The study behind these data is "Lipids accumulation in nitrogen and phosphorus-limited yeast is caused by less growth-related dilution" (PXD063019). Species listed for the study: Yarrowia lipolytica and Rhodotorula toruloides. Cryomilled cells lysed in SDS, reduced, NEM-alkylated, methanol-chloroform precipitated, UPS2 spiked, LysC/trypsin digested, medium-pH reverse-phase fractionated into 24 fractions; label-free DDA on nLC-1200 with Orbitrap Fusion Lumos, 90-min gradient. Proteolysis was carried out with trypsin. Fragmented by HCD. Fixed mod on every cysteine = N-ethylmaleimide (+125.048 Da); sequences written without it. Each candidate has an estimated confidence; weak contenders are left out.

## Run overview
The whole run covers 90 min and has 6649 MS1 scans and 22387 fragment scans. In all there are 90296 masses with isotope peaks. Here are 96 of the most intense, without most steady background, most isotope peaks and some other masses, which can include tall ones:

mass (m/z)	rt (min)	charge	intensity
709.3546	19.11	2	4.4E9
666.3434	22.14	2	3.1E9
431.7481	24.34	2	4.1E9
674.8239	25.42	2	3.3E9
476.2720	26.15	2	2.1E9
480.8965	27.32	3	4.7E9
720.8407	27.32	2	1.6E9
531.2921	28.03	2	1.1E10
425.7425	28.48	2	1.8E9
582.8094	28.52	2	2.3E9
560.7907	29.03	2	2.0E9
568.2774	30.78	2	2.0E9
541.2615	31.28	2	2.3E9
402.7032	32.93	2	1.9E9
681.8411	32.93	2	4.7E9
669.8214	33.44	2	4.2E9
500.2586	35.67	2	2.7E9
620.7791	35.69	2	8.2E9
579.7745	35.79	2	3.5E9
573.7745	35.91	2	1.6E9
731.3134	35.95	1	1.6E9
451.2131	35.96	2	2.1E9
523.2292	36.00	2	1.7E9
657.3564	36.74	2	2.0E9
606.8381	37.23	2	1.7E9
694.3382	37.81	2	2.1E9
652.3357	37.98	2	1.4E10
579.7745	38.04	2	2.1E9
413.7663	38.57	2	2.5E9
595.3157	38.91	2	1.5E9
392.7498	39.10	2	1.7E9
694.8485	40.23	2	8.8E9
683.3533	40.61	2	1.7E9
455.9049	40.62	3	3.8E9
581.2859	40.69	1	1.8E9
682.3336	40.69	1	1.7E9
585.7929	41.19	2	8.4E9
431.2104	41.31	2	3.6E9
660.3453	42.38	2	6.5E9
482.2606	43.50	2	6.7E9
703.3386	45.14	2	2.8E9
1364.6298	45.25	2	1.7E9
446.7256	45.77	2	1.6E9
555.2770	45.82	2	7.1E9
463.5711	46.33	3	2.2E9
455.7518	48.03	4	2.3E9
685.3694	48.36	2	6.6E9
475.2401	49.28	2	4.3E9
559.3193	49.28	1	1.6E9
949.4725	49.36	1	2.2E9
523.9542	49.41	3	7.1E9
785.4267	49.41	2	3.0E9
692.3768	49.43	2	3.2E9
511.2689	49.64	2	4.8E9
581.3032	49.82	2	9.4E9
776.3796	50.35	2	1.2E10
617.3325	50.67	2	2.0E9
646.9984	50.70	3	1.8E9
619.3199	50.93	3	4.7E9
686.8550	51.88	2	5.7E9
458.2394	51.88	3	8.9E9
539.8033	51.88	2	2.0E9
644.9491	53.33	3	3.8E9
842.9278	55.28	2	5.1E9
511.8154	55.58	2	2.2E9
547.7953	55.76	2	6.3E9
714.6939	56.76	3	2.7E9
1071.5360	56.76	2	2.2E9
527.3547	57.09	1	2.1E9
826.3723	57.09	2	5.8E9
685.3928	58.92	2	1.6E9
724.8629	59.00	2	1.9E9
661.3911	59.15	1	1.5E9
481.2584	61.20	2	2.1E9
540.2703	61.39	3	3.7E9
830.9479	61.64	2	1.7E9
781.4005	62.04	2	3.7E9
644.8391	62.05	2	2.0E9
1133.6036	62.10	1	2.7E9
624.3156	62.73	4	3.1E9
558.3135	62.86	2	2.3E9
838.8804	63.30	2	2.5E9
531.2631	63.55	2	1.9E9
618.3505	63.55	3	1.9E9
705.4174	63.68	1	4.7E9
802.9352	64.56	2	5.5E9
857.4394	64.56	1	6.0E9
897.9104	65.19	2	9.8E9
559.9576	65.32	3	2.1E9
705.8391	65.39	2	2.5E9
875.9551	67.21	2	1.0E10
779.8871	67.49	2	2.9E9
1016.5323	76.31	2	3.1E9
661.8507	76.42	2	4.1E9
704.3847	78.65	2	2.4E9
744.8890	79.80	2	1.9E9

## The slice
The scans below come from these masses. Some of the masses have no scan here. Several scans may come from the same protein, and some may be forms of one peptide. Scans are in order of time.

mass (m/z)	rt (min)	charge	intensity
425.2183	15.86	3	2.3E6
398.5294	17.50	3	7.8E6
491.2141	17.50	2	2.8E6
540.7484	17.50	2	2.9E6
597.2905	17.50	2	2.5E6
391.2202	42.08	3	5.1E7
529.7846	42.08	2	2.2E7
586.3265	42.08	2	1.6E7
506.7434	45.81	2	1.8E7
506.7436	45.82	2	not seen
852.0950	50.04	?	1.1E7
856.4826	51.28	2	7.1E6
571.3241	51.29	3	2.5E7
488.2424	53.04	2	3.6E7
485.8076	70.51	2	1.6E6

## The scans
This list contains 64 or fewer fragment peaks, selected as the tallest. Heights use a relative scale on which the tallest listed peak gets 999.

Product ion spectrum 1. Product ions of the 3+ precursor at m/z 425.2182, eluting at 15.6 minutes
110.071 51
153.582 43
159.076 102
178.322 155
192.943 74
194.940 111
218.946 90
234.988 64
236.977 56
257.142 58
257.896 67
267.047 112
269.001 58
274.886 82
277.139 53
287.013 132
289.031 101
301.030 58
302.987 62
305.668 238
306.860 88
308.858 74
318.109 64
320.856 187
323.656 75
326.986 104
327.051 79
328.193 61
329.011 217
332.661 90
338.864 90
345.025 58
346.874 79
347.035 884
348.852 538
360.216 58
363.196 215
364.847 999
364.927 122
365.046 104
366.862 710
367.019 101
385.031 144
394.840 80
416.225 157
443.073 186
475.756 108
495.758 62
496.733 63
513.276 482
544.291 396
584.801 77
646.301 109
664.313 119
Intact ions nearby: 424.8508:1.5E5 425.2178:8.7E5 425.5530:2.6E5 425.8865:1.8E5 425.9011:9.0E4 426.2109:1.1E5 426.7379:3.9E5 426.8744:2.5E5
Leading candidate: DAHRPSPPSGPR
Estimated probability: 90%
Other possibilities: -
Interpreted peaks: 513.276 y5, 544.291 y10(2+), 305.668 y6(2+), 363.196 y10(3+), 416.225 y4, 664.313 b6, 646.301 b6-18, 475.756 y9(2+), 159.076 a2, 332.661 b6(2+), 323.656 b6-18(2+), 257.142 y5(2+), 110.071 imm(H)

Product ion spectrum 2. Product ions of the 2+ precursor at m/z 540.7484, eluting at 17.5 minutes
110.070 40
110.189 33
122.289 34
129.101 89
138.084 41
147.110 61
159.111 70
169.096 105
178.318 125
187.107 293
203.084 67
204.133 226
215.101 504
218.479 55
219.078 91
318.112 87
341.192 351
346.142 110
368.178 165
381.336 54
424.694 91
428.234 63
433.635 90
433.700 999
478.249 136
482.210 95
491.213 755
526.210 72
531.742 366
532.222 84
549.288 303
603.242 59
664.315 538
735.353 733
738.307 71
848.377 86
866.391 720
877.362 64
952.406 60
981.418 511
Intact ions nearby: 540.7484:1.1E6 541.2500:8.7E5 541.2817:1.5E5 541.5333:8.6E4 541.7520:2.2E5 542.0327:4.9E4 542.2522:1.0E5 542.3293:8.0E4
Leading candidate: VDMADAHHGK
Estimated probability: 99%
Other possibilities: -
Interpreted peaks: 433.700 y8(2+), 491.213 y9(2+), 735.353 y7, 866.391 y8, 664.315 y6, 981.418 y9, 215.101 b2, 531.742 parent-18(2+), 341.192 y3, 549.288 y5, 187.107 a2, 204.133 y2, 368.178 y7(2+), 478.249 y4, 346.142 b3, 482.210 y9-18(2+), 424.694 y8-18(2+), 129.101 y1-18, 318.112 DMA internal, 848.377 y8-18, 203.084 MA internal, 877.362 b8, 147.110 y1, 603.242 b6, 110.070 imm(H)

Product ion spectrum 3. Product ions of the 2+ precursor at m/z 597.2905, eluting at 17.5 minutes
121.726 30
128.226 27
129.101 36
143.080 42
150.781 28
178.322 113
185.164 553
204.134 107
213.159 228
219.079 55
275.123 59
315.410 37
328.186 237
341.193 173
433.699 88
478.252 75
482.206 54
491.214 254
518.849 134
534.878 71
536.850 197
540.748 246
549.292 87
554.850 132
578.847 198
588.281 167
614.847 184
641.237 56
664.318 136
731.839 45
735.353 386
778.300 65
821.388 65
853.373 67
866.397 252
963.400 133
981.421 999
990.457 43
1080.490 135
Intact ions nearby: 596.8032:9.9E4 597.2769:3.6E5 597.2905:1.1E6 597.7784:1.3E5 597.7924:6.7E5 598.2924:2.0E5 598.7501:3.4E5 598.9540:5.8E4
Relative to scan 2, this peptide measures about 113.08 Da heavier. The two peak together, so the shorter may have broken off the longer in the ion source. Shared peaks include scan 2's y4, y5, y6, y7, y8, y8(2+), y9 and y9(2+). Shifted by that mass: scan 2's b2 to 328.186 (b3 here), b8 to 990.457 (b9 here).
Leading candidate: IVDMADAHHGK
Estimated probability: 99%
Other possibilities: -
Interpreted peaks: 981.421 y9, 185.164 a2, 735.353 y7, 491.214 y9(2+), 866.397 y8, 540.748 y10(2+), 328.186 b3, 213.159 b2, 341.193 y3, 588.281 parent-18(2+), 664.318 y6, 1080.490 y10, 963.400 y9-18, 204.134 y2, 433.699 y8(2+), 549.292 y5, 478.252 y4, 853.373 b8, 275.123 HH internal, 482.206 y9-18(2+), 990.457 b9, 129.101 y1-18

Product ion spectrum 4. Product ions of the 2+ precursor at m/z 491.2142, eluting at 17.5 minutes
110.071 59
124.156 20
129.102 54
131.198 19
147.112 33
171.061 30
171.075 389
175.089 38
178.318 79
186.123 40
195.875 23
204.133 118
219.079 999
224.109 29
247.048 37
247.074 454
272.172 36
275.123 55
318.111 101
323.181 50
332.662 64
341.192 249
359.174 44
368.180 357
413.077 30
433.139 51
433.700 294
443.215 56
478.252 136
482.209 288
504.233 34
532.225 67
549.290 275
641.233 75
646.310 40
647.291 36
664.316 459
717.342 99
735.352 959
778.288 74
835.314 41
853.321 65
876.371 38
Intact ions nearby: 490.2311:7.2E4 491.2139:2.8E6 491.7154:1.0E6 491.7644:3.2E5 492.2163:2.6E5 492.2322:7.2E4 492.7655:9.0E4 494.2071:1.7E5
Relative to scan 2, the neutral mass is about 99.07 Da lighter. The two peak together, so the shorter may have broken off the longer in the ion source. Recurring here: scan 2's y2, y3, y4, y5, y6, y7, y7(2+) and y8(2+). Moved by the same mass: scan 2's b3 to 247.074 (b2 here), b8 to 778.288 (b7 here).
Leading candidate: DMADAHHGK
Estimated probability: 99%
Other possibilities: -
Interpreted peaks: 219.079 a2, 735.352 y7, 664.316 y6, 247.074 b2, 368.180 y7(2+), 433.700 y8(2+), 482.209 parent-18(2+), 549.290 y5, 341.192 y3, 478.252 y4, 204.133 y2, 318.111 b3, 717.342 y7-18, 641.233 b6, 778.288 b7, 332.662 y6(2+), 110.071 imm(H), 275.123 HH internal, 129.102 y1-18, 433.139 b4, 323.181 y3-18, 359.174 y7-18(2+), 835.314 b8, 186.123 y2-18, 646.310 y6-18, 647.291 y6-17, 147.112 y1

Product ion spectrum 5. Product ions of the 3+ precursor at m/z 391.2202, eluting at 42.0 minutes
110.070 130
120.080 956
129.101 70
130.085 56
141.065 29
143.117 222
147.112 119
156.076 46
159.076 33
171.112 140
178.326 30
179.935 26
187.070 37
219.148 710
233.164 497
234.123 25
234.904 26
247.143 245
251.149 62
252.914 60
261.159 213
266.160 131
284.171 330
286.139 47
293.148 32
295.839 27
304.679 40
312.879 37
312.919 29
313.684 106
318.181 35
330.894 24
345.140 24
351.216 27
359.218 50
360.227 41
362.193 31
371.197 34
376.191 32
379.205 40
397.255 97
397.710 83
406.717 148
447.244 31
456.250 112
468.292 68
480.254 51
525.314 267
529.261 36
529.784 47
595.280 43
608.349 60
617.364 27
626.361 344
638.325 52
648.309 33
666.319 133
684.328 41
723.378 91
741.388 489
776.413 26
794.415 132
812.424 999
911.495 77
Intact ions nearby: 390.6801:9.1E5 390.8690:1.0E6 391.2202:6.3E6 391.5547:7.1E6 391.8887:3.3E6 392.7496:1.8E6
Leading candidate: IFVADTGALHK
Estimated probability: 99%
Other possibilities: -
Interpreted peaks: 812.424 y8, 120.080 imm(F), 219.148 FV-28 internal, 233.164 a2, 741.388 y7, 626.361 y6, 284.171 y2, 525.314 y5, 247.143 FV internal, 143.117 VA-28 internal, 261.159 b2, 406.717 y8(2+), 171.112 VA internal, 794.415 y8-18, 266.160 y2-18, 110.070 imm(H), 147.112 y1, 456.250 y9(2+), 313.684 y6(2+), 397.255 y3, 723.378 y7-18, 397.710 y8-18(2+), 911.495 y9, 129.101 y1-18, 468.292 y4, 251.149 LH internal, 608.349 y6-18, 130.085 y1-17, 286.139 VAD internal, 529.784 y10(2+), 360.227 b3, 379.205 GALH internal, 304.679 y6-18(2+), 187.070 AD internal, 318.181 FVA internal, 371.197 y7(2+), 159.076 TG internal, 447.244 y9-18(2+), 362.193 y7-18(2+), 141.065 TG-18 internal, 345.140 ADTG internal

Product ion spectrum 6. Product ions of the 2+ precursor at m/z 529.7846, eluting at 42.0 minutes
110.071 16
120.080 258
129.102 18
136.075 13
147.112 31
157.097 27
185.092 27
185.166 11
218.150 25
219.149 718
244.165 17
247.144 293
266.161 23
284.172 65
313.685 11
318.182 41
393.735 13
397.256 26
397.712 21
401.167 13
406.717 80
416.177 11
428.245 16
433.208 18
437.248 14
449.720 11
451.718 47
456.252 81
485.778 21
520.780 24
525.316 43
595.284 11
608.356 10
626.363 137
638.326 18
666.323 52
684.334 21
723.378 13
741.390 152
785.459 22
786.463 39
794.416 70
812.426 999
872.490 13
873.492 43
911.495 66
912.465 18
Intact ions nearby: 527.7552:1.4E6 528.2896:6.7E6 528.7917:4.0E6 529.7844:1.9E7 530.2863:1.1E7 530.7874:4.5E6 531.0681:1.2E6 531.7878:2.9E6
Against scan 5, this peptide measures about 113.08 Da lighter. The two peak together, so the shorter may have broken off the longer in the ion source. Shared peaks include scan 5's y5, y6, y6(2+), y7, y8, y8(2+), y9 and y9(2+). Moved by the same mass: scan 5's b3 to 247.144 (b2 here).
Leading candidate: FVADTGALHK
Estimated probability: 99%
Other possibilities: -
Interpreted peaks: 812.426 y8, 219.149 a2, 247.144 b2, 120.080 imm(F), 741.390 y7, 626.363 y6, 456.252 y9(2+), 406.717 y8(2+), 794.416 y8-18, 911.495 y9, 284.172 y2, 525.316 y5, 318.182 b3, 147.112 y1, 397.256 y3, 520.780 parent-18(2+), 266.161 y2-18, 397.712 y8-18(2+), 912.465 b9, 129.102 y1-18, 433.208 b4, 110.071 imm(H), 723.378 y7-18, 313.685 y6(2+), 608.356 y6-18

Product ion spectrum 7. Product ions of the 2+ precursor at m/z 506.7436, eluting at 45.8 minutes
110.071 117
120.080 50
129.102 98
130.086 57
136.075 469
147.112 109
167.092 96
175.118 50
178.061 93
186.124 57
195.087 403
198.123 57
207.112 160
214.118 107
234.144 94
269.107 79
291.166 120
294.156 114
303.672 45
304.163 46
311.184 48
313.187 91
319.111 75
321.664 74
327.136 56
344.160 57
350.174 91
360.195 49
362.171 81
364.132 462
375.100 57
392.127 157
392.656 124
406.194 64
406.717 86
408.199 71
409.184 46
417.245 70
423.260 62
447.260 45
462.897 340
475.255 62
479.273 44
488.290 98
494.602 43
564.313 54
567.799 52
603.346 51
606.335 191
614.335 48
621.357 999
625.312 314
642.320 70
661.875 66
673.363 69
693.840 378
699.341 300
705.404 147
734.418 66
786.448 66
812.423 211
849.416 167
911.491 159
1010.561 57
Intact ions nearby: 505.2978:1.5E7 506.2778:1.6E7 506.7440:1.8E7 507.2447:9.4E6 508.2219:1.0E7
Leading candidate: YCPTYLK
Estimated probability: 90%
Other possibilities: -
Interpreted peaks: 621.357 y5, 136.075 imm(Y), 364.132 a2, 849.416 y6, 392.127 b2, 147.112 y1, 129.102 y1-18, 362.171 PTY internal, 423.260 y3, 475.255 PTYL internal, 130.086 y1-17, 344.160 PTY-18 internal, 603.346 y5-18, 311.184 y5(2+)

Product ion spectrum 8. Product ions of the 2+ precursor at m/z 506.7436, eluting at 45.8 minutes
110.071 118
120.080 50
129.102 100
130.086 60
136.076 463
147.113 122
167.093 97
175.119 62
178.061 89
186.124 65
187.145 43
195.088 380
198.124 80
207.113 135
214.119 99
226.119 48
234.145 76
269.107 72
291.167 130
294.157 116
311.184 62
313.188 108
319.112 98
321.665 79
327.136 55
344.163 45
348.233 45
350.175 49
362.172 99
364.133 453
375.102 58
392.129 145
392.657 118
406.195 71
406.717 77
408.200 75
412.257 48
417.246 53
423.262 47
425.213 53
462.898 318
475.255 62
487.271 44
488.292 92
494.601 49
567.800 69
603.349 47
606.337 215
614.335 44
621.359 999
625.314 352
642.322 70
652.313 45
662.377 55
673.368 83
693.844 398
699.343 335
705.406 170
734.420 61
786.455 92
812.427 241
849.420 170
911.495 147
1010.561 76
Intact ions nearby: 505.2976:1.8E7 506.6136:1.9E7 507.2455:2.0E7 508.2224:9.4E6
The same precursor as scan 7 and at about the same time. Shared peaks include scan 7's b2, y1, y3, y5, y5(2+) and y6.
Leading candidate: YCPTYLK
Estimated probability: 90%
Other possibilities: -
Interpreted peaks: 621.359 y5, 136.076 imm(Y), 364.133 a2, 849.420 y6, 392.129 b2, 147.113 y1, 129.102 y1-18, 362.172 PTY internal, 311.184 y5(2+), 475.255 PTYL internal, 130.086 y1-17, 425.213 y6(2+), 423.262 y3, 603.349 y5-18, 344.163 PTY-18 internal

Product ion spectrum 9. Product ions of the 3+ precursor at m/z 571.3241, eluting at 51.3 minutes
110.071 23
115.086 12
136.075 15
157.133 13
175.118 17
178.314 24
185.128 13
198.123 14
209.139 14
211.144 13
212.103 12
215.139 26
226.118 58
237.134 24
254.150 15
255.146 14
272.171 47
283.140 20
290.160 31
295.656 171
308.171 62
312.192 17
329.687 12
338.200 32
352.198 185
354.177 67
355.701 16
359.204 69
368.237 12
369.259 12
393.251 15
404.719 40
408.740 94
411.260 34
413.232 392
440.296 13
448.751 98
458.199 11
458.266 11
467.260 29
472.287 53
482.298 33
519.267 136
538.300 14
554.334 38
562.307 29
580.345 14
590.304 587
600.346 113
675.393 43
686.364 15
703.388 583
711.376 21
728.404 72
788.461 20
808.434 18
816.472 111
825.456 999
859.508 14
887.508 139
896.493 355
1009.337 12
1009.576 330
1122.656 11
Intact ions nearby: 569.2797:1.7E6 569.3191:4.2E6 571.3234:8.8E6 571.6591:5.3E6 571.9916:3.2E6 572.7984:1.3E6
Leading candidate: HVAPNAIIAPQQLSPR
Estimated probability: 99%
Other possibilities: -
Interpreted peaks: 825.456 y7, 590.304 b6, 703.388 b7, 413.232 y7(2+), 896.493 y8, 1009.576 y9, 352.198 b7(2+), 295.656 b6(2+), 887.508 b9, 519.267 b5, 600.346 y5, 816.472 b8, 448.751 y8(2+), 408.740 b8(2+), 728.404 y6, 359.204 y3, 354.177 PQQ internal, 308.171 b3, 226.118 PQ internal, 472.287 y4, 272.171 y2, 675.393 a7, 404.719 y7-17(2+), 290.160 b3-18, 467.260 PQQL internal, 562.307 a6, 237.134 b2, 110.071 imm(H), 711.376 y6-17, 283.140 APN internal, 808.434 y7-17, 175.118 y1, 355.701 y6-18(2+), 686.364 b7-17, 255.146 y2-17, 209.139 a2, 580.345 PNAIIA internal, 859.508 a9, 198.123 PQ-28 internal, 157.133 AI-28 internal, 185.128 AI internal, 212.103 PN internal, 1122.656 y10

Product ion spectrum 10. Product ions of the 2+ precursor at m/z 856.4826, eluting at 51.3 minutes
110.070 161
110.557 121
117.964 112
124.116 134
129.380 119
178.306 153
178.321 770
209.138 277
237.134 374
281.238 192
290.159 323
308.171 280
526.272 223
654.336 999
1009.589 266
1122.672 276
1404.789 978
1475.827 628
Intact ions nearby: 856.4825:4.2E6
Same neutral mass as scan 9, in a different charge state and at about the same time. Shared peaks include scan 9's b2, b3, y9 and y10.
Leading candidate: HVAPNAIIAPQQLSPR
Estimated probability: 90%
Other possibilities: -
Interpreted peaks: 1404.789 y13, 1475.827 y14, 237.134 b2, 290.159 b3-18, 308.171 b3, 209.138 a2, 1122.672 y10, 1009.589 y9, 110.070 imm(H)

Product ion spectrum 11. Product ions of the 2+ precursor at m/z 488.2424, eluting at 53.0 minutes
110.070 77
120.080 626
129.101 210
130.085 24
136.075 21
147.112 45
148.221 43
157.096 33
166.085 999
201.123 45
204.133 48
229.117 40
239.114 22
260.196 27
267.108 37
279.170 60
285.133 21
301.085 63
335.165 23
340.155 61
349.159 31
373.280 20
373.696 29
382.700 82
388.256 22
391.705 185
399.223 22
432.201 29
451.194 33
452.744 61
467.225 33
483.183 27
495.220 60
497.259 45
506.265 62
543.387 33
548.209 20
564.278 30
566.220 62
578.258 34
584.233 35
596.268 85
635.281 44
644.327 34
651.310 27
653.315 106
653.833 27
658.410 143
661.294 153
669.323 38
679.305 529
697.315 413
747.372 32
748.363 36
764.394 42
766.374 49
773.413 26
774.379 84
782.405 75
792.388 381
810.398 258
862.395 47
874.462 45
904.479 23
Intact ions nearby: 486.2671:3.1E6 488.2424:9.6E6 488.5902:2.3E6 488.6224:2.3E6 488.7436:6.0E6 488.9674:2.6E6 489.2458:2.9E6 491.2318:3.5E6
Leading candidate: LDEHTTIF
Estimated probability: 98%
Other possibilities: -
Interpreted peaks: 166.085 y1, 120.080 imm(F), 679.305 b6-18, 697.315 b6, 792.388 b7-18, 810.398 b7, 596.268 b5, 110.070 imm(H), 782.405 a7, 340.155 b3-18, 279.170 y2, 495.220 b4, 862.395 y7, 201.123 a2, 229.117 b2, 669.323 a6, 267.108 EH internal, 578.258 b5-18, 467.225 a4, 747.372 y6, 349.159 b6(2+), 483.183 DEHT internal, 239.114 HT internal

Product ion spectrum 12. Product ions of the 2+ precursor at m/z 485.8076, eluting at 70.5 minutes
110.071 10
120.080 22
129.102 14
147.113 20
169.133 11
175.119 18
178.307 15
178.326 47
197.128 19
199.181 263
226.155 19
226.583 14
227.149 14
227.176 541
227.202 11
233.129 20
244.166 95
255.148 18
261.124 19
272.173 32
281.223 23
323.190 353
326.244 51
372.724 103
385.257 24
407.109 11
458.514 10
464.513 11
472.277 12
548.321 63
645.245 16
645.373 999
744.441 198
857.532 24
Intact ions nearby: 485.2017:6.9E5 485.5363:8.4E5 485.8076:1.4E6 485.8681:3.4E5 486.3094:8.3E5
Leading candidate: LLVPYLPR
Estimated probability: 99%
Other possibilities: -
Interpreted peaks: 645.373 y5, 227.176 b2, 323.190 y5(2+), 199.181 a2, 744.441 y6, 372.724 y6(2+), 548.321 y4, 326.244 b3, 272.173 y2, 385.257 y3, 857.532 y7, 233.129 PY-28 internal, 197.128 VP internal, 261.124 PY internal, 175.119 y1, 255.148 y2-17, 169.133 VP-28 internal

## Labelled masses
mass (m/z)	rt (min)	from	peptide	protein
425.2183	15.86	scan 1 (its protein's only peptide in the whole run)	DAHRPSPPSGPR	Uncharacterized protein (A0A2T0AEE1) (rests on one peptide)
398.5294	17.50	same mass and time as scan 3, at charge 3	IVDMADAHHGK	BY PROTMAP: gi|472587357|gb|EMS24856.1| phosphoglycerate mutase [Rhodosporidium toruloides NP11] gi|647401286|emb|CDR47414.1| RHTO0S14e03422g1_1 [Rhodosporidium toruloides] (A0A0K3CEI9)
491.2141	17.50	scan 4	DMADAHHGK	BY PROTMAP: gi|472587357|gb|EMS24856.1| phosphoglycerate mutase [Rhodosporidium toruloides NP11] gi|647401286|emb|CDR47414.1| RHTO0S14e03422g1_1 [Rhodosporidium toruloides] (A0A0K3CEI9)
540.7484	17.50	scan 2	VDMADAHHGK	BY PROTMAP: gi|472587357|gb|EMS24856.1| phosphoglycerate mutase [Rhodosporidium toruloides NP11] gi|647401286|emb|CDR47414.1| RHTO0S14e03422g1_1 [Rhodosporidium toruloides] (A0A0K3CEI9)
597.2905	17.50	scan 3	IVDMADAHHGK	BY PROTMAP: gi|472587357|gb|EMS24856.1| phosphoglycerate mutase [Rhodosporidium toruloides NP11] gi|647401286|emb|CDR47414.1| RHTO0S14e03422g1_1 [Rhodosporidium toruloides] (A0A0K3CEI9)
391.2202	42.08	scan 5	IFVADTGALHK	BY PROTMAP: gi|472587357|gb|EMS24856.1| phosphoglycerate mutase [Rhodosporidium toruloides NP11] gi|647401286|emb|CDR47414.1| RHTO0S14e03422g1_1 [Rhodosporidium toruloides] (A0A0K3CEI9)
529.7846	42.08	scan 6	FVADTGALHK	BY PROTMAP: gi|472587357|gb|EMS24856.1| phosphoglycerate mutase [Rhodosporidium toruloides NP11] gi|647401286|emb|CDR47414.1| RHTO0S14e03422g1_1 [Rhodosporidium toruloides] (A0A0K3CEI9)
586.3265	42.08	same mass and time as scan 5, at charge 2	IFVADTGALHK	BY PROTMAP: gi|472587357|gb|EMS24856.1| phosphoglycerate mutase [Rhodosporidium toruloides NP11] gi|647401286|emb|CDR47414.1| RHTO0S14e03422g1_1 [Rhodosporidium toruloides] (A0A0K3CEI9)
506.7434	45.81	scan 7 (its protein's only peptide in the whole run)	YCPTYLK	CCR4-NOT transcription complex subunit 4 (A0A2T0ADJ2) (rests on one peptide)
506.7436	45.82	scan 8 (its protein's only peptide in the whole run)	YCPTYLK	CCR4-NOT transcription complex subunit 4 (A0A2T0ADJ2) (rests on one peptide)
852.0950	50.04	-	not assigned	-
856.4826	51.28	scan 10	HVAPNAIIAPQQLSPR	Small ribosomal subunit protein bS18m (A0A0K3C6N7)
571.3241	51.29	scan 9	HVAPNAIIAPQQLSPR	Small ribosomal subunit protein bS18m (A0A0K3C6N7)
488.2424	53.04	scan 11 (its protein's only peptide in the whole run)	LDEHTTIF	FGENESH: predicted gene_4.13 protein (A0A0K3CGT2) (rests on one peptide)
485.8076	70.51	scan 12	LLVPYLPR	Small ribosomal subunit protein bS18m (A0A0K3C6N7)

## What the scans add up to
- Scans 2, 3, 4, 5 and 6: 5 peptides of BY PROTMAP: gi|472587357|gb|EMS24856.1| phosphoglycerate mutase [Rhodosporidium toruloides NP11] gi|647401286|emb|CDR47414.1| RHTO0S14e03422g1_1 [Rhodosporidium toruloides] (FGENESH: predicted gene_2.641, A0A0K3CEI9). These scans cover residues 157-167 and 203-213 of its 236 residues.
- Scans 9, 10 and 12: 2 peptides of Small ribosomal subunit protein bS18m (FGENESH: predicted gene_2.354, A0A0K3C6N7). These scans cover residues 84-99 and 101-108 of its 198 residues.